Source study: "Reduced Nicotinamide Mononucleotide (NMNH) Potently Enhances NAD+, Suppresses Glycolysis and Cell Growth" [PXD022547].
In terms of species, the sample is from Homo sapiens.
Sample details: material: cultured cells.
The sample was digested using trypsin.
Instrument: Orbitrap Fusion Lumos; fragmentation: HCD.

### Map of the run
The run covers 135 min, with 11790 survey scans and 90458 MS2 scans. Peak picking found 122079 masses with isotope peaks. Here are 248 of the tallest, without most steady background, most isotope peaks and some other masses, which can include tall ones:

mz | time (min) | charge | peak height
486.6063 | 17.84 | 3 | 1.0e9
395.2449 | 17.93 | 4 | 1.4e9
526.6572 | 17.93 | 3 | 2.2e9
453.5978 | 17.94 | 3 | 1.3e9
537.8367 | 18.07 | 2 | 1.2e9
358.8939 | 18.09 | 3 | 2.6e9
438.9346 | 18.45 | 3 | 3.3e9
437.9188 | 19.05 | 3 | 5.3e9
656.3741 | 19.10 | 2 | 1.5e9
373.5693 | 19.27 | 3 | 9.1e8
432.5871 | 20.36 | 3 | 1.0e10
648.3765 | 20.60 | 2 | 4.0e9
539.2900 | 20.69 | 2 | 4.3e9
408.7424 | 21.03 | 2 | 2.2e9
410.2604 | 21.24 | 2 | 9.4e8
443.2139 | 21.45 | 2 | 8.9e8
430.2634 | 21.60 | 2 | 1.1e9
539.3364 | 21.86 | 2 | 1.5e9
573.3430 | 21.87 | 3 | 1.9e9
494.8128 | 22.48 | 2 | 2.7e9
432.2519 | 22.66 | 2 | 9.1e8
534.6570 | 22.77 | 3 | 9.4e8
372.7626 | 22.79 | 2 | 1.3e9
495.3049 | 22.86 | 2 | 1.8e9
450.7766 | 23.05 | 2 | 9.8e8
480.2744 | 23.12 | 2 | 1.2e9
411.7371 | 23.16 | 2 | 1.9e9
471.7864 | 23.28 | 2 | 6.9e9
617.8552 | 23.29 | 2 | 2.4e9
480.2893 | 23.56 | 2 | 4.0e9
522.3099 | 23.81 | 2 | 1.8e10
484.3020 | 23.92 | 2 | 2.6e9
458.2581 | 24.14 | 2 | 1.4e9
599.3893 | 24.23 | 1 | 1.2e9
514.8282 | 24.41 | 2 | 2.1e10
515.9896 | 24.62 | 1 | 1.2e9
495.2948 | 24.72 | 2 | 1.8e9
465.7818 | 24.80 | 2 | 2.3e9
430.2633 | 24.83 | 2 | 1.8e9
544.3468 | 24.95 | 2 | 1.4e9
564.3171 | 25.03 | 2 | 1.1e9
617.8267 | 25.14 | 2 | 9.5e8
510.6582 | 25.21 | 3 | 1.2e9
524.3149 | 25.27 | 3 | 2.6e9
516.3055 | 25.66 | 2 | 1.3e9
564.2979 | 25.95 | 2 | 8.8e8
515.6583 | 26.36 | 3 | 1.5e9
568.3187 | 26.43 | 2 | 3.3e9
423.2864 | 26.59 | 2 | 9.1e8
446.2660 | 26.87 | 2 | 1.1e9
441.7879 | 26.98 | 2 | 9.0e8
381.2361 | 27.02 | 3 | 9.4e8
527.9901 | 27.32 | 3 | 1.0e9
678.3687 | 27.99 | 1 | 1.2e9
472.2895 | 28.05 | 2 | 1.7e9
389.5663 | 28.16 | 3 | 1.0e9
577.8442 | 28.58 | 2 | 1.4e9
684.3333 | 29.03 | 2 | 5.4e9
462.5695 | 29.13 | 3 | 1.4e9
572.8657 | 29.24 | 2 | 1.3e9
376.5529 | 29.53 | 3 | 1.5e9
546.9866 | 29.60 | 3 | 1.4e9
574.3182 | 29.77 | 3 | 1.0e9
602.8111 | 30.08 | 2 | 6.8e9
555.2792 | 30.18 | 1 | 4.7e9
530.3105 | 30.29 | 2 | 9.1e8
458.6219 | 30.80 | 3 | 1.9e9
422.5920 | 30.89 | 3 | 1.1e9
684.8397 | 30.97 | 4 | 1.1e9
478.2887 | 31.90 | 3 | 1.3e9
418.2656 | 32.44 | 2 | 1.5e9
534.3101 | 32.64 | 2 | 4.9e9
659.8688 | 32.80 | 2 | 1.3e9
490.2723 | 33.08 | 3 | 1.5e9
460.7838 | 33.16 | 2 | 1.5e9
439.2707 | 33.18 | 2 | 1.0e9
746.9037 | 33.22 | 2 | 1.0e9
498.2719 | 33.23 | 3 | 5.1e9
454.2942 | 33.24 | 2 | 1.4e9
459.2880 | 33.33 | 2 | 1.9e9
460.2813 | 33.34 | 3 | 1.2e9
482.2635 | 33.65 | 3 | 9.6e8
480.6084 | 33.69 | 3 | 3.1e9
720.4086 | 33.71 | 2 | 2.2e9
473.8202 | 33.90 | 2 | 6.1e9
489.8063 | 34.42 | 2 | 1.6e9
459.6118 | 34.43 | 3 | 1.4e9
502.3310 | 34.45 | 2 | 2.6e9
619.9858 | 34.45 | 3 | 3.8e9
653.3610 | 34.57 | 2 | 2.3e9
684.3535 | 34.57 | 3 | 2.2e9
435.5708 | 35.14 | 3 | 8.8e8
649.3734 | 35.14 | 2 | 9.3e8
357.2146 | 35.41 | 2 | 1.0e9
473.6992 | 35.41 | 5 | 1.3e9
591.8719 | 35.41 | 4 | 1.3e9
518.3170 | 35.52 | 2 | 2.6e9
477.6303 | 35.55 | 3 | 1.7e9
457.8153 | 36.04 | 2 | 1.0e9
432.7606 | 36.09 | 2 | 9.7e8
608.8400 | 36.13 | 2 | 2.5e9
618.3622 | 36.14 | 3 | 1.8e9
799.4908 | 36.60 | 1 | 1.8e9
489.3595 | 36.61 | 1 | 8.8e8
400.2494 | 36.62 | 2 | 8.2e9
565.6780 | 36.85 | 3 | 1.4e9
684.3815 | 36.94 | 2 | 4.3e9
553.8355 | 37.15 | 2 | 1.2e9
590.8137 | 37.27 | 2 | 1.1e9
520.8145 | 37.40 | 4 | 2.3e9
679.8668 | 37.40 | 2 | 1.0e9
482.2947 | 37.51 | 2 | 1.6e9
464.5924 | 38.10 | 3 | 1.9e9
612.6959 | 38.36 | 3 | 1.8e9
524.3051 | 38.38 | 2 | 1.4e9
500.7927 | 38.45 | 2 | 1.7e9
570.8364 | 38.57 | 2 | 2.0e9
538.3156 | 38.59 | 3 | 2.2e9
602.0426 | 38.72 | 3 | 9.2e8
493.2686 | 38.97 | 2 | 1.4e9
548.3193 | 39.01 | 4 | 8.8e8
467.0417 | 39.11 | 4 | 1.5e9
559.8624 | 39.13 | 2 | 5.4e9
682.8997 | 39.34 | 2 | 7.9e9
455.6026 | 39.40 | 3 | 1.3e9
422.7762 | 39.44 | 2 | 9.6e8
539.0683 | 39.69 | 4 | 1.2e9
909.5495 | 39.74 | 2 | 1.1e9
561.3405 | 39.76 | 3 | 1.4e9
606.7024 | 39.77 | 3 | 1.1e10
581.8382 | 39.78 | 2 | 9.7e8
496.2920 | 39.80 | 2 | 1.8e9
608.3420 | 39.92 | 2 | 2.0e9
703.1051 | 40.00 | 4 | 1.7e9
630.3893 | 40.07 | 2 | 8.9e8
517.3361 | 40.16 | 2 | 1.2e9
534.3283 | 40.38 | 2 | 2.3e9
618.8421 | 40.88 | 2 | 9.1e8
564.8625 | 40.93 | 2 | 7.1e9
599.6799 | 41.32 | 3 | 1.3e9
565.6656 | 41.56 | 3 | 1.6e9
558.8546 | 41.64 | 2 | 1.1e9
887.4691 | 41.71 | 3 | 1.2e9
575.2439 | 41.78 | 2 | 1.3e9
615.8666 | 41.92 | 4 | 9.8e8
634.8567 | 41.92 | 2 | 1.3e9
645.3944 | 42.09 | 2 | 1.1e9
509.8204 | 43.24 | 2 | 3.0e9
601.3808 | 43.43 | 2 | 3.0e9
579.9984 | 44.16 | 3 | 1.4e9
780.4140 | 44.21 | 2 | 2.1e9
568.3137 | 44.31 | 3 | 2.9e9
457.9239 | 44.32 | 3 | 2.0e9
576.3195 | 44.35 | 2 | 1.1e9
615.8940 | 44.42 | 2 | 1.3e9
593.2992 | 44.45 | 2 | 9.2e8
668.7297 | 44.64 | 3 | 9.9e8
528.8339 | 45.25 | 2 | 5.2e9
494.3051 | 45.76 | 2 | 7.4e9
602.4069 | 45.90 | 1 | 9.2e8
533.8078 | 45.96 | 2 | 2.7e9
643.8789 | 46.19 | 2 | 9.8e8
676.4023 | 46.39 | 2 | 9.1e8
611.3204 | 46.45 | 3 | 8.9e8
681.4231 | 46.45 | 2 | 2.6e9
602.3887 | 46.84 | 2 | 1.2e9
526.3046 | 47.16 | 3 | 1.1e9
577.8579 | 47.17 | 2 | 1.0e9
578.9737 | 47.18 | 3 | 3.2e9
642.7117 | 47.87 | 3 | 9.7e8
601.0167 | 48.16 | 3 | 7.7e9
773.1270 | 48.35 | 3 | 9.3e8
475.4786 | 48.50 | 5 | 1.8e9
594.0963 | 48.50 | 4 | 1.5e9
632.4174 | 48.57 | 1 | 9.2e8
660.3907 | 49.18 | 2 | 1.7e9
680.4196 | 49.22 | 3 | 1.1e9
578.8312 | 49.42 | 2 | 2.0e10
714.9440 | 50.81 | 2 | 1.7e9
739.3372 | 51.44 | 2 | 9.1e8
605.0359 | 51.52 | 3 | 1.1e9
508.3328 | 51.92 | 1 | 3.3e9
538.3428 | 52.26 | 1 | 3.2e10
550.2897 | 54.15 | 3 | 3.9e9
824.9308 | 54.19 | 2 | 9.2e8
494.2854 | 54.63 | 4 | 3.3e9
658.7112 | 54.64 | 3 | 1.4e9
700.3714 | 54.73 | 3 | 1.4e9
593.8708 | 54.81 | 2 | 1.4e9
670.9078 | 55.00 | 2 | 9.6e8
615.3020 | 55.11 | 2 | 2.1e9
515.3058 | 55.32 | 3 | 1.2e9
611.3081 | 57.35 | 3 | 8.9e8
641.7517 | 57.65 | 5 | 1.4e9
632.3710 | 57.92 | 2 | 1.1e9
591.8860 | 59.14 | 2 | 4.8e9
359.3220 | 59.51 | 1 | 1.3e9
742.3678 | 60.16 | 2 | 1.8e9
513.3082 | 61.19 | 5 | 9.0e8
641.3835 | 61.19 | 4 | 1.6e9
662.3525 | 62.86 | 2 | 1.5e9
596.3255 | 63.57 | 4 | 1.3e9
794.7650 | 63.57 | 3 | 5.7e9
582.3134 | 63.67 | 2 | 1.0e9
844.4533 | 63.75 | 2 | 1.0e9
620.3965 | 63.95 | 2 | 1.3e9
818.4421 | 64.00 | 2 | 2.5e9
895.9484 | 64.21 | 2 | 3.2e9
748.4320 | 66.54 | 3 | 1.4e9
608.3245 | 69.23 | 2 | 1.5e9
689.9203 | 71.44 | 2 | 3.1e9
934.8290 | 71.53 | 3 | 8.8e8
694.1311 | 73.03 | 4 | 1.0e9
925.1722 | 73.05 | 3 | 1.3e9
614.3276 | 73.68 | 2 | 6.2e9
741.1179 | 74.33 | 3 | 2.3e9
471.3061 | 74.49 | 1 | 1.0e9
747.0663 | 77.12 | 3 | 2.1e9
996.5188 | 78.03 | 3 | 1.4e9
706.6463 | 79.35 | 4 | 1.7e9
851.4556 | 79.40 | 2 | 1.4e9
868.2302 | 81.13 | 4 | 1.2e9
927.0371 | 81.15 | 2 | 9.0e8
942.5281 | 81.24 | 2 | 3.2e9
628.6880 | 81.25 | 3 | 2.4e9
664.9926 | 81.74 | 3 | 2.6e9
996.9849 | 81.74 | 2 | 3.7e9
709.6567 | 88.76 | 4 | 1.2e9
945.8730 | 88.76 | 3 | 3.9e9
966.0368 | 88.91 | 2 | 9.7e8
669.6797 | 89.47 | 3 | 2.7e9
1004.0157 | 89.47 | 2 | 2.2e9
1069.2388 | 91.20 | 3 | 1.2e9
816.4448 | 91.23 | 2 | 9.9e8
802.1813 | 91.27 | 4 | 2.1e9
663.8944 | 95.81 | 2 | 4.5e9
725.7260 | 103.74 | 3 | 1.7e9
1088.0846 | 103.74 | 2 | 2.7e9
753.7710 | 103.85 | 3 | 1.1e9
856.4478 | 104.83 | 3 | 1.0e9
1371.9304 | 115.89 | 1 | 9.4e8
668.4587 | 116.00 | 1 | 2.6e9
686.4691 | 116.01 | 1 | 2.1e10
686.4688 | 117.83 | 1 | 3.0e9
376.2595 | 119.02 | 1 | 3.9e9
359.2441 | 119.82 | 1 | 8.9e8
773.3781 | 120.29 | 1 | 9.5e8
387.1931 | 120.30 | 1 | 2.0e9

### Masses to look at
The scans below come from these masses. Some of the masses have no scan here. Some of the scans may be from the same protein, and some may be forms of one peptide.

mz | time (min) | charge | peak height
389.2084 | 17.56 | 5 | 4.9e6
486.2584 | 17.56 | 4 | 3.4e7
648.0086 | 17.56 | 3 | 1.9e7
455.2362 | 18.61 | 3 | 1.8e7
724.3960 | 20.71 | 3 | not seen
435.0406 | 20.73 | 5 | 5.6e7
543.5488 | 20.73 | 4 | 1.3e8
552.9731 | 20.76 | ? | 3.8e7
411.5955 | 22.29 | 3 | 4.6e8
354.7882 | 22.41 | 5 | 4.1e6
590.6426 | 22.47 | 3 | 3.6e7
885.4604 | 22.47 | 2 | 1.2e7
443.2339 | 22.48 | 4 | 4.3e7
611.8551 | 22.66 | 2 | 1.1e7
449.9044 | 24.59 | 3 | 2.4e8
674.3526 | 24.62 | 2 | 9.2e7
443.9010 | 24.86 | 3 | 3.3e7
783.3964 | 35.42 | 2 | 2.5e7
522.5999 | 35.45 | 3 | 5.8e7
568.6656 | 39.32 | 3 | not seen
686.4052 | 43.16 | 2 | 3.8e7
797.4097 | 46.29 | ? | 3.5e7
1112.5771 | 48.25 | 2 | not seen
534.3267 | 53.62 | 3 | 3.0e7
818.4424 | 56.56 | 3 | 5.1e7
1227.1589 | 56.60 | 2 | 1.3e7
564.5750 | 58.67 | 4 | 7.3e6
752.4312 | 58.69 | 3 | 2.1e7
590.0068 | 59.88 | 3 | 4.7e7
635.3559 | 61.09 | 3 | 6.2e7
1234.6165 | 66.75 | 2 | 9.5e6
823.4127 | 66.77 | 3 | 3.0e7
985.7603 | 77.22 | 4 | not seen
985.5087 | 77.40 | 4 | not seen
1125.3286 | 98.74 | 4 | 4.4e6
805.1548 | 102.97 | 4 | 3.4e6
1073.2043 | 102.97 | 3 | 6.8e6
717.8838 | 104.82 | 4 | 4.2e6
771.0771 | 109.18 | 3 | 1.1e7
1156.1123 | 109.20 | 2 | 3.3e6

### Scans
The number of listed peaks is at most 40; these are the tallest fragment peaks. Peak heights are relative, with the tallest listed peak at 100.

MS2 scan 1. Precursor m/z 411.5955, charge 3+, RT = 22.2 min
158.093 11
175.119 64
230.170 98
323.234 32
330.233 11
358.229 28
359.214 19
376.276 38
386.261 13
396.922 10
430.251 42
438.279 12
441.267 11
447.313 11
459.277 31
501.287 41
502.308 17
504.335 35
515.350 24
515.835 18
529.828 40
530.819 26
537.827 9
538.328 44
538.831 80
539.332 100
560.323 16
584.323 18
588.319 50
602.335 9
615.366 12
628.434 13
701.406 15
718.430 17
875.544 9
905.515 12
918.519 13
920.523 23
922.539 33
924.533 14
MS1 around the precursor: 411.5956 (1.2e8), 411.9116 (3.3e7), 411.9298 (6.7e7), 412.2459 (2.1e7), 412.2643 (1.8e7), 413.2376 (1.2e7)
Interpretation: [+229.1629]-AGTEK[+229.1629]LR
Confidence: 0.35
Fragment annotation: 158.09 y1-NH3 | 175.12 y1 | 230.17 intact tag | 323.23 y3²⁺ | 330.23 a2 | 358.23 b2 | 438.28 y5²⁺ | 441.27 b3-H2O | 459.28 b3 | 560.32 a4 | 588.32 b4 | 628.43 y3-NH3 | 875.54 y5

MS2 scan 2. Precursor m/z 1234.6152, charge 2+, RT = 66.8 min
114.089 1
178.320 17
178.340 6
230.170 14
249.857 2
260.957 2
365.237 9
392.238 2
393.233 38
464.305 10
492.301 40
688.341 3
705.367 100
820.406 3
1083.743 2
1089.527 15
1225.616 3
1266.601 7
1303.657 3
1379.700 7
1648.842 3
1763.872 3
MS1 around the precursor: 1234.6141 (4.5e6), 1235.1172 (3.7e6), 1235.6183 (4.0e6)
Interpretation: [+229.1629]-YVPGSSGSSNTLPTADPFTGAGR
Confidence: 0.90
Fragment annotation: 230.17 intact tag | 365.24 a1 | 393.23 b1 | 464.31 a2 | 492.30 b2 | 688.34 y7-NH3 | 705.37 y7 | 820.41 y8 | 1089.53 y11 | 1225.62 precursor-H2O²⁺ | 1266.60 b11 | 1303.66 y13 | 1379.70 b12 | 1648.84 b15 | 1763.87 b16

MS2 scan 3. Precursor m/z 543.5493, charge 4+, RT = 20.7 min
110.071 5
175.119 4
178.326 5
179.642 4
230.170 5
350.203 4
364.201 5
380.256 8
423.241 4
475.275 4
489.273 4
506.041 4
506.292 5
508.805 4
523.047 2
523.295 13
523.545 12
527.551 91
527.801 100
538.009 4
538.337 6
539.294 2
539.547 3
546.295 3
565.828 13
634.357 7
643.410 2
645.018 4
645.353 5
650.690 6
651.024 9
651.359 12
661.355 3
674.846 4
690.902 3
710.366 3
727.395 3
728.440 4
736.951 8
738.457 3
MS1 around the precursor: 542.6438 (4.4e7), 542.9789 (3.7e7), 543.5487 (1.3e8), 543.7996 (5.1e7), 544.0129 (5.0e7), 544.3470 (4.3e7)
Interpretation: [+229.1629]-RM[+15.9949]EELHNQEVQK[+229.1629]R
Confidence: 0.90
Fragment annotation: 110.07 imm. H | 175.12 y1 | 230.17 intact tag | 380.26 y4²⁺ | 423.24 y8³⁺ | 508.81 y6²⁺ | 527.55 precursor-CH4SO⁴⁺ | 527.80 precursor-CH4SO⁴⁺ isotope | 539.29 precursor-NH3⁴⁺ | 539.55 precursor-NH3⁴⁺ isotope | 565.83 y7²⁺ | 634.36 y8²⁺ | 643.41 y3-NH3 | 690.90 y9²⁺ | 727.40 b4-CH4SO

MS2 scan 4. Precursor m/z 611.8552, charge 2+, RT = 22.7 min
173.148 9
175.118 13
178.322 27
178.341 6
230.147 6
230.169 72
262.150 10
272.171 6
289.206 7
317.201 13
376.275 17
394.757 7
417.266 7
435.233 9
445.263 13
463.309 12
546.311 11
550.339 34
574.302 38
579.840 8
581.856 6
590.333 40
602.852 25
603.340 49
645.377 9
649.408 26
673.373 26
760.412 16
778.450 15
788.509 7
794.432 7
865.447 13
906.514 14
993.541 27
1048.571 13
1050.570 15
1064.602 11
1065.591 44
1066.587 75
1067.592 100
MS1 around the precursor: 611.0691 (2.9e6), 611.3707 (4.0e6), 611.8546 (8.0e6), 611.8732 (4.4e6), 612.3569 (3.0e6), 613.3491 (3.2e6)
Interpretation: [+229.1629]-SQEVSSK[+229.1629]
Confidence: 0.99
Fragment annotation: 230.17 intact tag | 289.21 a1 | 317.20 b1 | 376.28 y1 | 417.27 a2 | 445.26 b2 | 463.31 y2 | 546.31 a3 | 550.34 y3 | 574.30 b3 | 602.85 precursor-H2O²⁺ | 603.34 precursor-NH3²⁺ | 645.38 a4 | 649.41 y4 | 673.37 b4 | 760.41 b5 | 778.45 y5 | 906.51 y6

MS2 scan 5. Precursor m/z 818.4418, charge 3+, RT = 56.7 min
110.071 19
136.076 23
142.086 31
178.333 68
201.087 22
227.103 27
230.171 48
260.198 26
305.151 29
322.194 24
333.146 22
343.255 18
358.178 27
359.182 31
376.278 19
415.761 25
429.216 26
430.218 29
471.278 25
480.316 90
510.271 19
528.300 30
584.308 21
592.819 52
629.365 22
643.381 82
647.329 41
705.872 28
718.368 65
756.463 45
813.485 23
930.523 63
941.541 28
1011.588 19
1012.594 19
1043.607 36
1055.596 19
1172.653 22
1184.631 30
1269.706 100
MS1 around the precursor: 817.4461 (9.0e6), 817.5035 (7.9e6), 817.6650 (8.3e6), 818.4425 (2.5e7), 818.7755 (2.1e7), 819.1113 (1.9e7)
Interpretation: [+229.1629]-IHYIGQNEPELLVAHAYTR
Confidence: 0.99
Fragment annotation: 110.07 imm. H | 136.08 imm. Y | 227.10 internal EP | 230.17 intact tag | 322.19 b3²⁺ | 343.26 b1 | 471.28 b6²⁺ | 480.32 b2 | 510.27 y4 | 528.30 b7²⁺ | 584.31 b8-NH3²⁺ | 592.82 b8²⁺ | 643.38 b3 | 647.33 y5 | 705.87 b10²⁺ | 718.37 y6 | 756.46 b4 | 813.49 b5 | 930.52 y8 | 941.54 b6 | 1043.61 y9 | 1055.60 b7 | 1172.65 y10 | 1184.63 b8 | 1269.71 y11

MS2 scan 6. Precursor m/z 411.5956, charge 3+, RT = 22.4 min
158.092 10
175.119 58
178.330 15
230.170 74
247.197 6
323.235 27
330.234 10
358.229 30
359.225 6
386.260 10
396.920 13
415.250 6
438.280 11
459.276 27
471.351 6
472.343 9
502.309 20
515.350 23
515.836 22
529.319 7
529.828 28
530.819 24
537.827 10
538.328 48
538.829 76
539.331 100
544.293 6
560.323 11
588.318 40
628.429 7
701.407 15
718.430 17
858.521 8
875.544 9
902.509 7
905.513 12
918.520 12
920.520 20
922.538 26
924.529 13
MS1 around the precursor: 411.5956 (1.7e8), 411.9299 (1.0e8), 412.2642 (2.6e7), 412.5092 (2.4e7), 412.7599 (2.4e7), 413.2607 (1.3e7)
Interpretation: [+229.1629]-AGTEK[+229.1629]LR
Confidence: 0.30
Fragment annotation: 158.09 y1-NH3 | 175.12 y1 | 230.17 intact tag | 323.24 y3²⁺ | 330.23 a2 | 358.23 b2 | 438.28 y5²⁺ | 459.28 b3 | 529.83 b6²⁺ | 560.32 a4 | 588.32 b4 | 628.43 y3-NH3 | 858.52 y5-NH3 | 875.54 y5

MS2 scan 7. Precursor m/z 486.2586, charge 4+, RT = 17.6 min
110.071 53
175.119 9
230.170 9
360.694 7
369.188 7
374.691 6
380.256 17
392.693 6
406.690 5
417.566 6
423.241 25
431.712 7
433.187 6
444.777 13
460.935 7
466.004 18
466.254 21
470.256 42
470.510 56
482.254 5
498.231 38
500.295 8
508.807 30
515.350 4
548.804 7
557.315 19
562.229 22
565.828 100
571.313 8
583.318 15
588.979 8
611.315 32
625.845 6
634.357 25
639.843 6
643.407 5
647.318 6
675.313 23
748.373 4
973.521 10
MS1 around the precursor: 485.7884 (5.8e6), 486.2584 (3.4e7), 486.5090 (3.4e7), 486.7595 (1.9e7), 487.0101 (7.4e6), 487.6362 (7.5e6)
Compared with scan 3, this peptide measures about 229.16 Da lighter. Shared peaks include scan 3's y1, y4²⁺, y6²⁺, y7²⁺, y8²⁺ and y8³⁺.
Interpretation: RM[+15.9949]EELHNQEVQK[+229.1629]R
Confidence: 0.99
Fragment annotation: 110.07 imm. H | 175.12 y1 | 230.17 intact tag | 369.19 b3-CH4SO | 380.26 y4²⁺ | 406.69 b6²⁺ | 423.24 y8³⁺ | 433.19 b3 | 444.78 y5²⁺ | 460.94 y9³⁺ | 470.26 precursor-CH4SO⁴⁺ | 470.51 precursor-CH4SO⁴⁺ isotope | 498.23 b4-CH4SO | 500.30 y6-NH3²⁺ | 508.81 y6²⁺ | 515.35 y2-NH3 | 557.32 y7-NH3²⁺ | 562.23 b4 | 565.83 y7²⁺ | 611.32 b5-CH4SO | 625.85 y8-NH3²⁺ | 634.36 y8²⁺ | 643.41 y3-NH3 | 647.32 a5 | 675.31 b5 | 748.37 b6-CH4SO

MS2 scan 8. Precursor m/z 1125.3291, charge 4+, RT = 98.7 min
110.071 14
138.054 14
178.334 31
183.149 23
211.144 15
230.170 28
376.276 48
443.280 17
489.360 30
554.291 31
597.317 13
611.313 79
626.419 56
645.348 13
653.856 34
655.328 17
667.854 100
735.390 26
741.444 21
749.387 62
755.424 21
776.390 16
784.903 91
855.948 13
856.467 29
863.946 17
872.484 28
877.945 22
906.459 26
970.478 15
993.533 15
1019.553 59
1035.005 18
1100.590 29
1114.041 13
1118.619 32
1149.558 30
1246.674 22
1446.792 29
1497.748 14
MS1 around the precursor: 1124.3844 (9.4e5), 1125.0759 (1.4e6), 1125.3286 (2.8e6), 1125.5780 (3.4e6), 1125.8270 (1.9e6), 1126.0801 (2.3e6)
Interpretation: [+229.1629]-VNPSQTHNNLYAWGQETGAPILTDDVSLQVFMDHLK[+229.1629] via the M+1 peak
Confidence: 0.99
Fragment annotation: 110.07 imm. H | 183.15 internal PI-CO | 211.14 internal PI | 230.17 intact tag | 376.28 y1 | 443.28 b2 | 489.36 y2 | 554.29 b8²⁺ | 611.31 b9²⁺ | 626.42 y3 | 655.33 internal PILTDD | 667.85 b10²⁺ | 741.44 y4 | 749.39 b11²⁺ | 755.42 b5 | 776.39 b12-NH3²⁺ | 784.90 b12²⁺ | 856.47 b6 | 872.48 y5 | 877.95 b13²⁺ | 906.46 b14²⁺ | 970.48 b15²⁺ | 993.53 b7 | 1019.55 y6 | 1035.01 b16²⁺ | 1100.59 y17²⁺ | 1114.04 b18²⁺ | 1118.62 y7 | 1149.56 b19²⁺ | 1246.67 y8 | 1446.79 y10 | 1497.75 b11

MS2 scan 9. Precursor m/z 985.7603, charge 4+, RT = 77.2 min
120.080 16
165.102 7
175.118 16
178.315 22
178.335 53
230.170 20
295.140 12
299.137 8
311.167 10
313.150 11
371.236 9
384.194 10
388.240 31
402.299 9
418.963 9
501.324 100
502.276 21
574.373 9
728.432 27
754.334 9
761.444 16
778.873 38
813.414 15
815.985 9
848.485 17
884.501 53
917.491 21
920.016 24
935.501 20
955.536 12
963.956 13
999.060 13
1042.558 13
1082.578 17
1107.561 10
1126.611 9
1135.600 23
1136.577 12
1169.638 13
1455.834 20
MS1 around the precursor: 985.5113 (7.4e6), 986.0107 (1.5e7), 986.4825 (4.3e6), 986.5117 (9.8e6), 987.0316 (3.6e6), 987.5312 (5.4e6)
Interpretation: [+229.1629]-SALPYSSFSSDQGLGESSAAPSQPITAVK[+229.1629]DMPVR via the M+1 peak
Confidence: 0.90
Fragment annotation: 120.08 imm. F | 175.12 y1 | 230.17 intact tag | 295.14 internal PSQ-H2O | 313.15 internal PSQ | 371.24 y3 | 388.24 b2 | 501.32 b3 | 502.28 y4 | 728.43 y11²⁺ | 761.44 b5 | 848.49 b6 | 884.50 y14²⁺ | 917.49 b7-H2O | 920.02 y15²⁺ | 935.50 b7 | 955.54 y16²⁺ | 999.06 y17²⁺ | 1042.56 y18²⁺ | 1082.58 b8 | 1126.61 y20-H2O²⁺ | 1135.60 y20²⁺ | 1455.83 y11

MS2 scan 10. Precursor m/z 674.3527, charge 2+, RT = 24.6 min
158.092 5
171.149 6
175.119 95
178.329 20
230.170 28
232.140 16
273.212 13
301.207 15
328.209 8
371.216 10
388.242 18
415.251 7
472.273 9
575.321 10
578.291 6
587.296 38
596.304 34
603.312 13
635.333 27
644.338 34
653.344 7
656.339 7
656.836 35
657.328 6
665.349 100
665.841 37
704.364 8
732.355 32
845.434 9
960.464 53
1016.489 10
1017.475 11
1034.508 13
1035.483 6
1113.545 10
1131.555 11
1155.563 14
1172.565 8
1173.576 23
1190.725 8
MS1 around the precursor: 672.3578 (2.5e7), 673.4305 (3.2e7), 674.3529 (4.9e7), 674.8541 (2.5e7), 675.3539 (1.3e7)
Interpretation: [+229.1629]-ANGMELDGRR
Confidence: 0.99
Fragment annotation: 158.09 y1-NH3 | 175.12 y1 | 230.17 intact tag | 273.21 a1 | 301.21 b1 | 371.22 y3-NH3 | 388.24 y3 | 415.25 b2 | 472.27 b3 | 578.29 b9-H2O²⁺ | 587.30 b9²⁺ | 603.31 b4 | 665.35 precursor-H2O²⁺ | 665.84 precursor-NH3²⁺ | 704.36 a5 | 732.36 b5 | 845.43 b6 | 960.46 b7 | 1017.48 b8 | 1155.56 b9-H2O | 1173.58 b9

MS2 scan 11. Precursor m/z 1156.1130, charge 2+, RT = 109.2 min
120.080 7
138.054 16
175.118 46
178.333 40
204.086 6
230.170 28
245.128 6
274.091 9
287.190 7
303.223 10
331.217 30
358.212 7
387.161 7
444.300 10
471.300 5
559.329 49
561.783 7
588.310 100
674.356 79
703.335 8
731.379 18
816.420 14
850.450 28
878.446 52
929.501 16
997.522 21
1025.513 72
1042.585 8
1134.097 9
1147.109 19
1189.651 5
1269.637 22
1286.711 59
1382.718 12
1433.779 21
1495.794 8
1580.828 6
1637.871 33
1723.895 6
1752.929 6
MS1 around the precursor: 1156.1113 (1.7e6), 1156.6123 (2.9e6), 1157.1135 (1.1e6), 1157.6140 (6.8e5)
Interpretation: [+229.1629]-TLDDGFFPFIILDAINDR
Confidence: 0.99
Fragment annotation: 120.08 imm. F | 175.12 y1 | 230.17 intact tag | 245.13 internal FP | 303.22 a1 | 331.22 b1 | 358.21 internal PFI | 387.16 y3-NH3 | 444.30 b2 | 471.30 internal PFII | 559.33 b3 | 588.31 y5 | 674.36 b4 | 703.34 y6 | 731.38 b5 | 816.42 y7 | 850.45 a6 | 878.45 b6 | 929.50 y8 | 997.52 a7 | 1025.51 b7 | 1042.59 y9 | 1147.11 precursor-H2O²⁺ | 1189.65 y10 | 1269.64 b9 | 1286.71 y11 | 1382.72 b10 | 1433.78 y12 | 1495.79 b11 | 1580.83 y13 | 1637.87 y14 | 1723.90 b13

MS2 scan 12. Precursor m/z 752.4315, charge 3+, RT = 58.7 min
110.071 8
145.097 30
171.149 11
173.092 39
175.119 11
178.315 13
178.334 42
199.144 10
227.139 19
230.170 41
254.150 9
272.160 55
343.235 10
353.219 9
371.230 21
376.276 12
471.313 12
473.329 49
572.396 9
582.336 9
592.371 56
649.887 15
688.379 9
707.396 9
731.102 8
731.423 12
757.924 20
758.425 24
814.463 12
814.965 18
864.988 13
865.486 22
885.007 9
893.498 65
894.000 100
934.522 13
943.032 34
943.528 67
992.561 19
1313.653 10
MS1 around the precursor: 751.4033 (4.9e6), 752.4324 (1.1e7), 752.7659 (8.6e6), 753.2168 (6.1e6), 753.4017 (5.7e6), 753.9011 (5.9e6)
Interpretation: TAVVVGTITDDVRVQEVPK[+229.1629]
Confidence: 0.99
Fragment annotation: 145.10 a2 | 171.15 internal VV-CO | 173.09 b2 | 199.14 internal VV | 230.17 intact tag | 254.15 b3-H2O | 272.16 b3 | 343.24 a4 | 353.22 b4-H2O | 371.23 b4 | 376.28 y1 | 473.33 y2 | 572.40 y3 | 592.37 y8²⁺ | 649.89 y9²⁺ | 707.40 y10²⁺ | 757.92 y11²⁺ | 758.43 y11²⁺ isotope | 814.46 y12²⁺ | 814.97 y12²⁺ isotope | 864.99 y13²⁺ | 865.49 y13²⁺ isotope | 893.50 y14²⁺ | 894.00 y14²⁺ isotope | 934.52 y15-NH3²⁺ | 943.03 y15²⁺ | 943.53 y15²⁺ isotope | 992.56 y16²⁺

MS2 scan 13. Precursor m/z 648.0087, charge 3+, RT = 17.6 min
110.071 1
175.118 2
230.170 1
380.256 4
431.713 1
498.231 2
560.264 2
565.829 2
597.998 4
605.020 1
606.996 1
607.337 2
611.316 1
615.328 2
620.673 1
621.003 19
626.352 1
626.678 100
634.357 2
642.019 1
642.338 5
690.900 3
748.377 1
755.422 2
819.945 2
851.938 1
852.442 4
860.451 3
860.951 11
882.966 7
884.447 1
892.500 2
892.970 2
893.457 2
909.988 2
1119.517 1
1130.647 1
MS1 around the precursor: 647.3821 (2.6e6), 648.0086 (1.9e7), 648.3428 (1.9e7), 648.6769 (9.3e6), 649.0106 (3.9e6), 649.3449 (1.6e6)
The same neutral mass as scan 7, in a different charge state and at about the same time. Shared peaks include that scan's y1, y4²⁺, y7²⁺ and y8²⁺.
Interpretation: RM[+15.9949]EELHNQEVQK[+229.1629]R
Confidence: 0.90
Fragment annotation: 110.07 imm. H | 175.12 y1 | 230.17 intact tag | 380.26 y4²⁺ | 498.23 b4-CH4SO | 565.83 y7²⁺ | 611.32 b5-CH4SO | 626.68 precursor-CH4SO³⁺ | 634.36 y8²⁺ | 642.34 precursor-NH3³⁺ | 690.90 y9²⁺ | 748.38 b6-CH4SO | 755.42 y10²⁺ | 819.95 y11²⁺ | 884.45 b12²⁺ | 893.46 y12²⁺ | 1119.52 b9-CH4SO | 1130.65 y7

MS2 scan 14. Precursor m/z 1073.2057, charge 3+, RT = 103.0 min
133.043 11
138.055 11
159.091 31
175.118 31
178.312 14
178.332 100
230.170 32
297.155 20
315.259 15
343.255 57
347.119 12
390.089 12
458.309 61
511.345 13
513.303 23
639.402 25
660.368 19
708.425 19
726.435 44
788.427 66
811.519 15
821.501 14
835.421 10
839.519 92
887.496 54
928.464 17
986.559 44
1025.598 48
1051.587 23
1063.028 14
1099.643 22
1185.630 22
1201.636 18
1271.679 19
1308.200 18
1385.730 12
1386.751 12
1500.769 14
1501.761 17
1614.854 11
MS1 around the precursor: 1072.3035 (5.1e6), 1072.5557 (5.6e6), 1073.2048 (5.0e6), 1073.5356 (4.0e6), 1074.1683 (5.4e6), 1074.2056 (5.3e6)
Interpretation: [+229.1629]-LPAQSIWC[+57.0215]C[+57.0215]C[+57.0215]VLDNGDIVVGASDGIIR
Confidence: 0.99
Fragment annotation: 133.04 imm. C(cam) | 159.09 imm. W | 175.12 y1 | 230.17 intact tag | 297.16 internal PAQ | 315.26 a1 | 343.26 b1 | 347.12 internal WC[+57.0215] | 458.31 y4 | 511.35 b3 | 639.40 b4 | 660.37 y6 | 708.43 b5-H2O | 726.44 b5 | 788.43 y8 | 811.52 a6 | 821.50 b6-H2O | 839.52 b6 | 887.50 y9 | 928.46 y18-NH3²⁺ | 986.56 y10 | 1025.60 b7 | 1099.64 y11 | 1185.63 b8 | 1385.73 y14 | 1500.77 y15 | 1501.76 y15 isotope

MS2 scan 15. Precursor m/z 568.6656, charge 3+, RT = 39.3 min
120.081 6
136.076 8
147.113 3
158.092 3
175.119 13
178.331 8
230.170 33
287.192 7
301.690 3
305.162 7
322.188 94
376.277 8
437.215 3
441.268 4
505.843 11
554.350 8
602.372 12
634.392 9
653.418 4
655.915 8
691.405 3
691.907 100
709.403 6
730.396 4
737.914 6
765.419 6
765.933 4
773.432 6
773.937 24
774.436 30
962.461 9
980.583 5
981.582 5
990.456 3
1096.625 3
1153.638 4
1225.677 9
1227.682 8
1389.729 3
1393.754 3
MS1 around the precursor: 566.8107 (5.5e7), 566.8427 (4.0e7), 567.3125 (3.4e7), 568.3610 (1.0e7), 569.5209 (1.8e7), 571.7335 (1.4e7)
Interpretation: [+229.1629]-GPGLVK[+229.1629]QEDFR
Confidence: 0.99
Fragment annotation: 120.08 imm. F | 158.09 y1-NH3 | 175.12 y1 | 230.17 intact tag | 287.19 b1 | 305.16 y2-NH3 | 322.19 y2 | 437.22 y3 | 441.27 b3 | 505.84 b6²⁺ | 554.35 b4 | 634.39 b8²⁺ | 653.42 b5 | 691.91 b9²⁺ | 709.40 y10²⁺ | 730.40 internal K[+229.1629]QED

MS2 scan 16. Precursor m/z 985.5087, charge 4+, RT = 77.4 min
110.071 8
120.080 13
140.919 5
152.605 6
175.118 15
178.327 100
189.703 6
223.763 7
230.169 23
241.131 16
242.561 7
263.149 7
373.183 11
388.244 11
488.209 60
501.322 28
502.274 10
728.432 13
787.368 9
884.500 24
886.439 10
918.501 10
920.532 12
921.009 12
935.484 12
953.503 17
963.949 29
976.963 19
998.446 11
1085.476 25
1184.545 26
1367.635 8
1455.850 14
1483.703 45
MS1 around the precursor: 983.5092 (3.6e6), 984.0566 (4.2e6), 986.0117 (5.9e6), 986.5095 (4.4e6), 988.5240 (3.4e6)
Interpretation: [+229.1629]-SALPYSSFSSDQGLGESSAAPSQPITAVK[+229.1629]DMPVR
Confidence: 0.60
Fragment annotation: 120.08 imm. F | 175.12 y1 | 230.17 intact tag | 501.32 b3 | 502.27 y4 | 728.43 y11²⁺ | 884.50 y14²⁺ | 1455.85 y11

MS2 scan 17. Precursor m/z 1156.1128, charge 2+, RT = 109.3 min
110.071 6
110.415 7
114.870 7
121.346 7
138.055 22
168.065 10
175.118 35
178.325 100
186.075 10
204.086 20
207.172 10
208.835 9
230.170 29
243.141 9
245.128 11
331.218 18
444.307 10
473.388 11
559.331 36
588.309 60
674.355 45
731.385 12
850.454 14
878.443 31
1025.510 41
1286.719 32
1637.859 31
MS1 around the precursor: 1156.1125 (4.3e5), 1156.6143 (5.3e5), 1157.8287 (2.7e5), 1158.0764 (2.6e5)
Same precursor as scan 11 and at about the same time. The peaks in common include scan 11's b4, b5, b6, b7, y1, y5, y11 and y14.
Interpretation: [+229.1629]-TLDDGFFPFIILDAINDR
Confidence: 0.99
Fragment annotation: 175.12 y1 | 230.17 intact tag | 245.13 internal FP | 331.22 b1 | 444.31 b2 | 559.33 b3 | 588.31 y5 | 674.36 b4 | 731.39 b5 | 850.45 a6 | 878.44 b6 | 1025.51 b7 | 1286.72 y11 | 1637.86 y14

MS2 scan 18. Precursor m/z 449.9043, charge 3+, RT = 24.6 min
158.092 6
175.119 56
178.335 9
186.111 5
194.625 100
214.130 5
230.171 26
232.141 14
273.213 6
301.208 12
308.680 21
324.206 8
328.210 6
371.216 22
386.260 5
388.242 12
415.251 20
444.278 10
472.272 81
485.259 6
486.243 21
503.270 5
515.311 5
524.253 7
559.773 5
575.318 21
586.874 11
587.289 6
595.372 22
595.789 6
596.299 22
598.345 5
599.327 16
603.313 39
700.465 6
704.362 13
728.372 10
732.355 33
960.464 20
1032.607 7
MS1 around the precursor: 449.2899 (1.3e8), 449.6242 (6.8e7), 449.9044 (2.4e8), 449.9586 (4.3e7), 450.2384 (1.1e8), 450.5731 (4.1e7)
The same neutral mass as scan 10, at another charge and at about the same time. The peaks in common include scan 10's b1, b2, b3, b4, b5, b7, y1 and y3.
Interpretation: [+229.1629]-ANGMELDGRR
Confidence: 0.99
Fragment annotation: 158.09 y1-NH3 | 175.12 y1 | 186.11 y3-NH3²⁺ | 194.63 y3²⁺ | 214.13 internal GR | 230.17 intact tag | 273.21 a1 | 301.21 b1 | 308.68 y5²⁺ | 371.22 y3-NH3 | 388.24 y3 | 415.25 b2 | 444.28 a3 | 472.27 b3 | 485.26 y4-H2O | 486.24 y4-NH3 | 503.27 y4 | 524.25 y9²⁺ | 575.32 a4 | 598.35 y5-H2O | 599.33 y5-NH3 | 603.31 b4 | 704.36 a5 | 728.37 y6-NH3 | 732.36 b5 | 960.46 b7

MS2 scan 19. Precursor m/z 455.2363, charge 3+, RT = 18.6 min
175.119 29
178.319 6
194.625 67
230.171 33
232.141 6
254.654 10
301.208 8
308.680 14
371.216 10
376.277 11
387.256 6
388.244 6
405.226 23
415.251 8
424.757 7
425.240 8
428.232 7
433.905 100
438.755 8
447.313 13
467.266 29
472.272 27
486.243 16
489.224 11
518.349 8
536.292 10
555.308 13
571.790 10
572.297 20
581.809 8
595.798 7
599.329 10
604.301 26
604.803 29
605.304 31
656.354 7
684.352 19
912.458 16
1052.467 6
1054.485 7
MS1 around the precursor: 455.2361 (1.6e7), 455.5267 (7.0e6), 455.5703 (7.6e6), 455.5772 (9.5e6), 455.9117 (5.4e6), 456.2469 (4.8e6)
Compared with scan 18, the neutral mass is about 16.00 Da heavier. The peaks in common include scan 18's b1, b2, b3, y1, y3, y3²⁺ and y5²⁺.
Interpretation: [+229.1629]-ANGM[+15.9949]ELDGRR
Confidence: 0.99
Fragment annotation: 175.12 y1 | 194.63 y3²⁺ | 230.17 intact tag | 301.21 b1 | 308.68 y5²⁺ | 371.22 y3-NH3 | 387.26 a2 | 388.24 y3 | 415.25 b2 | 433.91 precursor-CH4SO³⁺ | 472.27 b3 | 486.24 y4-NH3 | 555.31 b4-CH4SO | 599.33 y5-NH3 | 684.35 b5-CH4SO | 912.46 b7-CH4SO

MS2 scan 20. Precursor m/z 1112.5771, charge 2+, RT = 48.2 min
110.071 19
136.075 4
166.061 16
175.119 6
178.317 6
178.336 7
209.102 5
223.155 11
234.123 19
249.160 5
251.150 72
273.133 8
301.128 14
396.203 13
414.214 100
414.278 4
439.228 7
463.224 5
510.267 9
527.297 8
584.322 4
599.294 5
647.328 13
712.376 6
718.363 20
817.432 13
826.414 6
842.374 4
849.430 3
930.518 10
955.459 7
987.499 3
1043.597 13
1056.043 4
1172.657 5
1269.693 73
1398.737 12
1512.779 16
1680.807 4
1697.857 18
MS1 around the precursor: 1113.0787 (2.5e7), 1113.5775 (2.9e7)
Compared with scan 5, this peptide measures about 229.16 Da lighter. The peaks in common include that scan's y4, y5, y6, y8, y9 and y11. Shifted by that mass: that scan's b2 to 251.15, b3 to 414.21, b4 to 527.30, b5 to 584.32, b6 to 712.38.
Interpretation: IHYIGQNEPELLVAHAYTR
Confidence: 0.99
Fragment annotation: 110.07 imm. H | 136.08 imm. Y | 175.12 y1 | 209.10 internal AH | 223.16 a2 | 251.15 b2 | 273.13 internal HY-CO | 301.13 internal HY | 396.20 b3-H2O | 414.21 b3 | 439.23 y3 | 510.27 y4 | 527.30 b4 | 584.32 b5 | 647.33 y5 | 712.38 b6 | 718.36 y6 | 817.43 y7 | 826.41 b7 | 849.43 y15²⁺ | 930.52 y8 | 955.46 b8 | 987.50 y17²⁺ | 1043.60 y9 | 1056.04 y18²⁺ | 1269.69 y11 | 1398.74 y12 | 1512.78 y13 | 1697.86 y15

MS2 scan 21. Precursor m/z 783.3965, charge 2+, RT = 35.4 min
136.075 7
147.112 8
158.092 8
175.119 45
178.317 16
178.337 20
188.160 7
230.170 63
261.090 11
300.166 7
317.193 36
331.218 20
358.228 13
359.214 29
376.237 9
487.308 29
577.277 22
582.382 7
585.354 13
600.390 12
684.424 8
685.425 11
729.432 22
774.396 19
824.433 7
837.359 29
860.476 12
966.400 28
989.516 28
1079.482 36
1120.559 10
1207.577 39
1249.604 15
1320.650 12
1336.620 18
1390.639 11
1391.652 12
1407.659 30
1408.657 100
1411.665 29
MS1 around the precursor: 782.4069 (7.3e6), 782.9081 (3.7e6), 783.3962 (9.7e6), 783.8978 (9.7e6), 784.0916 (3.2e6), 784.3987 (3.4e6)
Interpretation: EK[+229.1629]LEMEMEAAR
Confidence: 0.99
Fragment annotation: 158.09 y1-NH3 | 175.12 y1 | 230.17 intact tag | 261.09 internal EM | 300.17 y3-NH3 | 317.19 y3 | 487.31 b2 | 577.28 y5 | 582.38 b3-H2O | 600.39 b3 | 729.43 b4 | 774.40 precursor-H2O²⁺ | 837.36 y7 | 860.48 b5 | 966.40 y8 | 989.52 b6 | 1079.48 y9 | 1120.56 b7 | 1249.60 b8 | 1320.65 b9

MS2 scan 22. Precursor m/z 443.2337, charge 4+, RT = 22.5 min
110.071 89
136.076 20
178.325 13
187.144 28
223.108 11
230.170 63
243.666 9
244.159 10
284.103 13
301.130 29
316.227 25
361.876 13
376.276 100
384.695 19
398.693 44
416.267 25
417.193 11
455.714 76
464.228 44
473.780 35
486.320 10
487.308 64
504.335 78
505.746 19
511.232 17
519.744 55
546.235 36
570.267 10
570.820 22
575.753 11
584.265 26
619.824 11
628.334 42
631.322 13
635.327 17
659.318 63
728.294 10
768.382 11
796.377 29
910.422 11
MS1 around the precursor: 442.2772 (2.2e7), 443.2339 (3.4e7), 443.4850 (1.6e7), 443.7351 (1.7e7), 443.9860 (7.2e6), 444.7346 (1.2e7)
Interpretation: RMEELHNQEVQK[+229.1629]
Confidence: 0.99
Fragment annotation: 110.07 imm. H | 230.17 intact tag | 244.16 y2-NH3²⁺ | 376.28 y1 | 398.69 b6²⁺ | 417.19 b3 | 455.71 b7²⁺ | 487.31 y2-NH3 | 504.34 y2 | 511.23 b8-NH3²⁺ | 519.74 b8²⁺ | 546.24 b4 | 575.75 b9-NH3²⁺ | 584.27 b9²⁺ | 631.32 a5 | 659.32 b5 | 768.38 a6 | 796.38 b6 | 910.42 b7

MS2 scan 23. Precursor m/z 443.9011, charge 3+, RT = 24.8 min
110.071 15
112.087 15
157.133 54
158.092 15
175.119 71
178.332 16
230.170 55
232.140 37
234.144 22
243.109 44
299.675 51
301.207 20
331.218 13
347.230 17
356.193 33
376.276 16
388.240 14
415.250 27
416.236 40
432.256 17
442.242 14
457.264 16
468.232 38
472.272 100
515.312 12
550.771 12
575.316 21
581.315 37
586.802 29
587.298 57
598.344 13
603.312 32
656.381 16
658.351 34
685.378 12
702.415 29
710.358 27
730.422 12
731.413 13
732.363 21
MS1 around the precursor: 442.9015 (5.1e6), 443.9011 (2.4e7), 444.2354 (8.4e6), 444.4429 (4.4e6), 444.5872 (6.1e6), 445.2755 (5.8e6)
Compared with scan 10, the neutral mass is about 18.01 Da lighter. The peaks in common include scan 10's b1, b2, b3, b4, y1 and y3.
Interpretation: [+229.1629]-ANGMELD[-18.0106]GRR
Confidence: 0.90
Fragment annotation: 112.09 imm. R-NH3 | 158.09 y1-NH3 | 175.12 y1 | 230.17 intact tag | 299.68 y5²⁺ | 301.21 b1 | 331.22 y2 | 388.24 y3 | 415.25 b2 | 468.23 y4-NH3 | 472.27 b3 | 575.32 a4 | 581.32 y5-NH3 | 598.34 y5 | 603.31 b4 | 710.36 y6-NH3

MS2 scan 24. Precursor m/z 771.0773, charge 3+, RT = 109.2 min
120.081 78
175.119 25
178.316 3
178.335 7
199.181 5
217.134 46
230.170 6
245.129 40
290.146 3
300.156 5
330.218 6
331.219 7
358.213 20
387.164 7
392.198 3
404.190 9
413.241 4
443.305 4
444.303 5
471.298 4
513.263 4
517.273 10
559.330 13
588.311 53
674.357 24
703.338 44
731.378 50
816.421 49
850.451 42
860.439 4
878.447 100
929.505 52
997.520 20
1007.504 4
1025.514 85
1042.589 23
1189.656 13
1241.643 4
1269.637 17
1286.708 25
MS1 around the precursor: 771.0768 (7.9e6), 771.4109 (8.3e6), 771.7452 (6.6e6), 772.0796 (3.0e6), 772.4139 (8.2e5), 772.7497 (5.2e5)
Same neutral mass as scan 17, in a different charge state and at about the same time. Shared peaks include that scan's b3, b4, b5, b6, b7, y1, y5 and y11.
Interpretation: [+229.1629]-TLDDGFFPFIILDAINDR
Confidence: 0.99
Fragment annotation: 120.08 imm. F | 175.12 y1 | 217.13 internal FP-CO | 230.17 intact tag | 245.13 internal FP | 290.15 y2 | 300.16 internal LDA | 331.22 b1 | 358.21 internal PFI | 387.16 y3-NH3 | 392.20 internal FFP | 404.19 y3 | 413.24 internal ILDA | 444.30 b2 | 471.30 internal PFII | 517.27 y4 | 559.33 b3 | 588.31 y5 | 674.36 b4 | 703.34 y6 | 731.38 b5 | 816.42 y7 | 850.45 a6 | 860.44 b6-H2O | 878.45 b6 | 929.51 y8 | 997.52 a7 | 1007.50 b7-H2O | 1025.51 b7 | 1042.59 y9 | 1189.66 y10 | 1241.64 a9 | 1269.64 b9 | 1286.71 y11

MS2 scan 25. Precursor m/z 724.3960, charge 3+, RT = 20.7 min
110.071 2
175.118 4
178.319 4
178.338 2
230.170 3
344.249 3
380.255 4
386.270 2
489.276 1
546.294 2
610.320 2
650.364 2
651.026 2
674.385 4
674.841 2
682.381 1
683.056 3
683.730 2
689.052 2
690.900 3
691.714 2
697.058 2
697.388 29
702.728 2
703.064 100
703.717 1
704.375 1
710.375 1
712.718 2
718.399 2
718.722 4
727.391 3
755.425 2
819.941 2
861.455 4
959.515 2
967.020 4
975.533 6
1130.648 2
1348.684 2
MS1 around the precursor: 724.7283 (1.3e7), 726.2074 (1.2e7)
The same neutral mass as scan 3, at another charge and at about the same time. Recurring here: that scan's y1, y4²⁺ and y9²⁺.
Interpretation: [+229.1629]-RM[+15.9949]EELHNQEVQK[+229.1629]R
Confidence: 0.90
Fragment annotation: 110.07 imm. H | 175.12 y1 | 230.17 intact tag | 380.26 y4²⁺ | 386.27 b1 | 682.38 y9-NH3²⁺ | 690.90 y9²⁺ | 703.06 precursor-CH4SO³⁺ | 718.40 precursor-H2O³⁺ | 718.72 precursor-NH3³⁺ | 727.39 b4-CH4SO | 755.43 y10²⁺ | 819.94 y11²⁺ | 1130.65 y7 | 1348.68 b9-CH4SO

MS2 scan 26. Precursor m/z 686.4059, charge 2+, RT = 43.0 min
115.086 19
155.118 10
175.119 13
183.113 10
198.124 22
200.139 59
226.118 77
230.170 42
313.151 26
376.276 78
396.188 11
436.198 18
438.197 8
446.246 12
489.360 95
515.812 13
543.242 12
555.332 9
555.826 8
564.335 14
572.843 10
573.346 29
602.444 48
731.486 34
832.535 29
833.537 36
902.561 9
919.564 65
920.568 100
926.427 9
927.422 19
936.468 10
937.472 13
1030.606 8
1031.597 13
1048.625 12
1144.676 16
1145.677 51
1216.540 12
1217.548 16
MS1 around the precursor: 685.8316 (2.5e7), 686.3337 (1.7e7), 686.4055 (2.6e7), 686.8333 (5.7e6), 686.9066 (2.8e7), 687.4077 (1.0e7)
Interpretation: NIPQSTEILK[+229.1629]
Confidence: 0.99
Fragment annotation: 198.12 internal PQ-CO | 200.14 a2 | 226.12 internal PQ | 230.17 intact tag | 313.15 internal PQS | 376.28 y1 | 489.36 y2 | 543.24 internal PQSTE | 564.34 y8-NH3²⁺ | 572.84 y8²⁺ | 602.44 y3 | 731.49 y4 | 832.54 y5 | 919.56 y6 | 1030.61 y7-NH3 | 1144.68 y8

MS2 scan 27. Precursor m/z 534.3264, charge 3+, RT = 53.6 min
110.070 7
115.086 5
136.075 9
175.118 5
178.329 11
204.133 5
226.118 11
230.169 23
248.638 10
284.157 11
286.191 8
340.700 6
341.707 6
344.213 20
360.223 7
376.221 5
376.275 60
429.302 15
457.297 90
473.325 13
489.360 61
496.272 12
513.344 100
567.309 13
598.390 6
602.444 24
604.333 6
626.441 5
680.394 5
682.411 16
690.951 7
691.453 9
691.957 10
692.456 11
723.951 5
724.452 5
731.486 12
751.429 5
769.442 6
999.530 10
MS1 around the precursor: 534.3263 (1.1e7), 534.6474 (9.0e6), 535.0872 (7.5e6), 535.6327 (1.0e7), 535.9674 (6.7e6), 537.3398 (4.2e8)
Compared with scan 26, the neutral mass is about 229.16 Da heavier. Recurring here: that scan's y1, y2, y3 and y4.
Interpretation: [+229.1629]-NIPQSTEILK[+229.1629]
Confidence: 0.99
Fragment annotation: 226.12 internal PQ | 230.17 intact tag | 344.21 b1 | 376.28 y1 | 429.30 a2 | 457.30 b2 | 489.36 y2 | 602.44 y3 | 682.41 b4 | 731.49 y4 | 751.43 b5-H2O | 769.44 b5 | 999.53 b7

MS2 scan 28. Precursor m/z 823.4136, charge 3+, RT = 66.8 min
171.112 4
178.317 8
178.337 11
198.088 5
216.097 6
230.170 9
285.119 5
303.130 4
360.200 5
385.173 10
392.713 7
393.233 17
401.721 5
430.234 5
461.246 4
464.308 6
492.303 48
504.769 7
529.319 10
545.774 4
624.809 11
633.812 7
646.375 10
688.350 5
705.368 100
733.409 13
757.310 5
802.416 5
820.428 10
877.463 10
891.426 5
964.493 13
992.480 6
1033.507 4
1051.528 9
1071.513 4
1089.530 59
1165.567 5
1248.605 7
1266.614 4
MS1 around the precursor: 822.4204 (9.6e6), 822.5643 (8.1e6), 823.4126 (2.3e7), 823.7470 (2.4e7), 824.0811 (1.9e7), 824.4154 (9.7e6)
Same neutral mass as scan 2, in a different charge state and at about the same time. Shared peaks include that scan's b1, b2, b11, y7 and y11.
Interpretation: [+229.1629]-YVPGSSGSSNTLPTADPFTGAGR
Confidence: 0.99
Fragment annotation: 198.09 internal NT-H2O | 216.10 internal NT | 230.17 intact tag | 285.12 internal SNT-H2O | 303.13 internal SNT | 360.20 y4 | 385.17 internal PTAD | 393.23 b1 | 461.25 y5 | 464.31 a2 | 492.30 b2 | 646.38 b4 | 705.37 y7 | 733.41 b5 | 877.46 b7 | 891.43 y9 | 964.49 b8 | 992.48 y10 | 1033.51 b9-H2O | 1051.53 b9 | 1071.51 y11-H2O | 1089.53 y11 | 1165.57 b10 | 1248.61 b11-H2O | 1266.61 b11

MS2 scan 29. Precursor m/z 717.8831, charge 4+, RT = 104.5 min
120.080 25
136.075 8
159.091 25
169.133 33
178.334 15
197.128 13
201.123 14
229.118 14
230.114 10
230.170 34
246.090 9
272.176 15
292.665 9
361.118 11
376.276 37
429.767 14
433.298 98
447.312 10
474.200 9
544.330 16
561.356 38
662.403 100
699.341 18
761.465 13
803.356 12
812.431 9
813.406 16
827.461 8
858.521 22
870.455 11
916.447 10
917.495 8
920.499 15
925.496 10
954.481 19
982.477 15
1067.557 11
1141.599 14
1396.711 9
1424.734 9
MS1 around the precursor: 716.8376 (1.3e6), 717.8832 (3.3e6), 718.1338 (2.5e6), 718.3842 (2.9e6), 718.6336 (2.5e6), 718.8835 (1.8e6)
Interpretation: IDMNLTDLLGELQRDPWPVTQGK[+229.1629]
Confidence: 0.99
Fragment annotation: 159.09 imm. W | 169.13 internal PV-CO | 197.13 internal PV | 201.12 a2 | 229.12 b2 | 230.11 internal TQ | 230.17 intact tag | 246.09 internal MN | 361.12 internal DMN | 376.28 y1 | 429.77 y6²⁺ | 433.30 y2 | 474.20 b4 | 544.33 y3-NH3 | 561.36 y3 | 662.40 y4 | 761.47 y5 | 803.36 b7 | 827.46 y12²⁺ | 858.52 y6 | 916.45 b8 | 920.50 y14²⁺

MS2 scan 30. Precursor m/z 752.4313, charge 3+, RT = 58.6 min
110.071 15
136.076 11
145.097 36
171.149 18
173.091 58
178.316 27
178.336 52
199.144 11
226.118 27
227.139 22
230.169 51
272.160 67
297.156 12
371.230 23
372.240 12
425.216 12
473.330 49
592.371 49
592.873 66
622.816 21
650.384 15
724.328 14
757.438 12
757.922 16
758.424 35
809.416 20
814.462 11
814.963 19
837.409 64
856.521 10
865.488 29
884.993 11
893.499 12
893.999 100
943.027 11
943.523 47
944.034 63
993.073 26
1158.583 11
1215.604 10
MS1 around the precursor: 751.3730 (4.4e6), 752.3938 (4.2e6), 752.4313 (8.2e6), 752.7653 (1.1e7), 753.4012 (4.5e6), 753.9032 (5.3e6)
Same precursor as scan 12 and at about the same time. Recurring here: that scan's b3, b4, y2, y8²⁺, y11²⁺, y12²⁺, y14²⁺ and y15²⁺.
Interpretation: TAVVVGTITDDVRVQEVPK[+229.1629]
Confidence: 0.90
Fragment annotation: 145.10 a2 | 173.09 b2 | 230.17 intact tag | 272.16 b3 | 371.23 b4 | 473.33 y2 | 592.37 y8²⁺ | 592.87 y8²⁺ isotope | 757.92 y11²⁺ | 814.46 y12²⁺ | 814.96 y12²⁺ isotope | 884.99 y14-NH3²⁺ | 893.50 y14²⁺ | 943.03 y15²⁺

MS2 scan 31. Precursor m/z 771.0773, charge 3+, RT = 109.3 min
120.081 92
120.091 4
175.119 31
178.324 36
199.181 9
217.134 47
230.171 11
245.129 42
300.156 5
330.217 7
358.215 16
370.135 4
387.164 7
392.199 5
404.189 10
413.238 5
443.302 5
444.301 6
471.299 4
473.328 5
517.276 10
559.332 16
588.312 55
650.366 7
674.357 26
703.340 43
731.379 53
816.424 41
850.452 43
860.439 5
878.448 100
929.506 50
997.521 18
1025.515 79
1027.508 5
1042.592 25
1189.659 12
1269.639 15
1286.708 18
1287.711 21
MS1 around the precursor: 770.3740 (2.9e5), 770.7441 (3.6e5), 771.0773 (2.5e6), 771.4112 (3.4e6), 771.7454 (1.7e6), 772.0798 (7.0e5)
The same precursor as scan 24 and at about the same time. Shared peaks include scan 24's y4, y5, y6, y7, y8, y9, y10 and y11.
Interpretation: [+229.1629]-TLDDGFFPFIILDAINDR
Confidence: 0.99
Fragment annotation: 120.08 imm. F | 175.12 y1 | 217.13 internal FP-CO | 230.17 intact tag | 245.13 internal FP | 300.16 internal LDA | 358.22 internal PFI | 387.16 y3-NH3 | 392.20 internal FFP | 404.19 y3 | 413.24 internal ILDA | 444.30 b2 | 471.30 internal PFII | 517.28 y4 | 559.33 b3 | 588.31 y5 | 674.36 b4 | 703.34 y6 | 731.38 b5 | 816.42 y7 | 850.45 a6 | 860.44 b6-H2O | 878.45 b6 | 929.51 y8 | 997.52 a7 | 1025.52 b7 | 1042.59 y9 | 1189.66 y10 | 1269.64 b9 | 1286.71 y11 | 1287.71 y11 isotope

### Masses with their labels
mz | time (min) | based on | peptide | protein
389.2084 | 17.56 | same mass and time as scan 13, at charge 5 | RM[+15.9949]EELHNQEVQK[+229.1629]R | NONO
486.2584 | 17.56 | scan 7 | RM[+15.9949]EELHNQEVQK[+229.1629]R | NONO
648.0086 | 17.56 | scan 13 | RM[+15.9949]EELHNQEVQK[+229.1629]R | NONO
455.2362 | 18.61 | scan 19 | [+229.1629]-ANGM[+15.9949]ELDGRR | TRA2B (or a close relative)
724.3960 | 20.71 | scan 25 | [+229.1629]-RM[+15.9949]EELHNQEVQK[+229.1629]R | NONO
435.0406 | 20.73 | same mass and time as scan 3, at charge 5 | [+229.1629]-RM[+15.9949]EELHNQEVQK[+229.1629]R | NONO
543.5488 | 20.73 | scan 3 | [+229.1629]-RM[+15.9949]EELHNQEVQK[+229.1629]R | NONO
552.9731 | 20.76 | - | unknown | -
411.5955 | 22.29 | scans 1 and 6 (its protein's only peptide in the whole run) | [+229.1629]-AGTEK[+229.1629]LR (only a guess) | SNTG2, if the peptide is right (rests on one peptide)
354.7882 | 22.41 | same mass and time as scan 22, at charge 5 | RMEELHNQEVQK[+229.1629] | NONO
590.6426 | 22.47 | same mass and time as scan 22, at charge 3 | RMEELHNQEVQK[+229.1629] | NONO
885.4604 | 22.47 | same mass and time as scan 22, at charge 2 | RMEELHNQEVQK[+229.1629] | NONO
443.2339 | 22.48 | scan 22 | RMEELHNQEVQK[+229.1629] | NONO
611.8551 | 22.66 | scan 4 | [+229.1629]-SQEVSSK[+229.1629] | CDK12
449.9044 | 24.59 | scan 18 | [+229.1629]-ANGMELDGRR | TRA2B (or a close relative)
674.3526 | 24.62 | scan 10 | [+229.1629]-ANGMELDGRR | TRA2B (or a close relative)
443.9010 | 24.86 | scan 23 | [+229.1629]-ANGMELD[-18.0106]GRR | TRA2B (or a close relative)
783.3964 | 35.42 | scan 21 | EK[+229.1629]LEMEMEAAR | NONO
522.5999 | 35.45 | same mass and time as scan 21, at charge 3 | EK[+229.1629]LEMEMEAAR | NONO
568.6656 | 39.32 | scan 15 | [+229.1629]-GPGLVK[+229.1629]QEDFR | YLPM1
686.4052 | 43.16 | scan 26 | NIPQSTEILK[+229.1629] | PSMG1
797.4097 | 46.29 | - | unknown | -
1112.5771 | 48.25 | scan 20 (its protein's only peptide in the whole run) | IHYIGQNEPELLVAHAYTR | HMOX2 (rests on one peptide)
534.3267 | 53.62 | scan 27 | [+229.1629]-NIPQSTEILK[+229.1629] | PSMG1
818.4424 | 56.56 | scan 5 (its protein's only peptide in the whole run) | [+229.1629]-IHYIGQNEPELLVAHAYTR | HMOX2 (rests on one peptide)
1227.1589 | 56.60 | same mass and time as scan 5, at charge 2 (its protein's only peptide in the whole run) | [+229.1629]-IHYIGQNEPELLVAHAYTR | HMOX2 (rests on one peptide)
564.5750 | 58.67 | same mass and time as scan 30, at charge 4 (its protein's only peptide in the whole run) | TAVVVGTITDDVRVQEVPK[+229.1629] | RPL18 (rests on one peptide)
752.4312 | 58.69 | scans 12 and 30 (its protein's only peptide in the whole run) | TAVVVGTITDDVRVQEVPK[+229.1629] | RPL18 (rests on one peptide)
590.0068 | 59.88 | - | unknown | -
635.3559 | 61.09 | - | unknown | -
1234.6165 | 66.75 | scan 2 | [+229.1629]-YVPGSSGSSNTLPTADPFTGAGR | PLAA
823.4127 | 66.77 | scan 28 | [+229.1629]-YVPGSSGSSNTLPTADPFTGAGR | PLAA
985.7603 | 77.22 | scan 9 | [+229.1629]-SALPYSSFSSDQGLGESSAAPSQPITAVK[+229.1629]DMPVR via the M+1 peak | YLPM1
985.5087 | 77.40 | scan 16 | [+229.1629]-SALPYSSFSSDQGLGESSAAPSQPITAVK[+229.1629]DMPVR (uncertain) | YLPM1, if the peptide is right
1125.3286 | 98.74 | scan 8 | [+229.1629]-VNPSQTHNNLYAWGQETGAPILTDDVSLQVFMDHLK[+229.1629] via the M+1 peak | SEC23B
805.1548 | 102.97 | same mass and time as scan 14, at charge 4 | [+229.1629]-LPAQSIWC[+57.0215]C[+57.0215]C[+57.0215]VLDNGDIVVGASDGIIR | PLAA
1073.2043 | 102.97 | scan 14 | [+229.1629]-LPAQSIWC[+57.0215]C[+57.0215]C[+57.0215]VLDNGDIVVGASDGIIR | PLAA
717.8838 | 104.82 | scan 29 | IDMNLTDLLGELQRDPWPVTQGK[+229.1629] | SEC23B
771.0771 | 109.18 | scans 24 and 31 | [+229.1629]-TLDDGFFPFIILDAINDR | YLPM1
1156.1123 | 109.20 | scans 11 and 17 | [+229.1629]-TLDDGFFPFIILDAINDR | YLPM1

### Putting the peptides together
- Scans 2, 14 and 28: 2 peptides of Phospholipase A-2-activating protein (PLAA, Q9Y263). These scans cover residues 269-295 and 477-499 of its 795 residues.
- Scans 3, 7, 13, 21, 22 and 25: 3 peptides of Non-POU domain-containing octamer-binding protein (NONO, Q15233). These scans cover residues 294-304 and 325-337 of its 471 residues.
- Scans 8 and 29: 2 peptides of Protein transport protein Sec23B (SEC23B, Q15437). These scans cover residues 238-260 and 724-759 of its 767 residues.
- Scans 9, 11, 15, 17, 24 and 31: 3 peptides of YLP motif-containing protein 1 (YLPM1, P49750). These scans cover residues 707-740, 1048-1058 and 1920-1937 of its 2146 residues. Scan 16 may belong here too.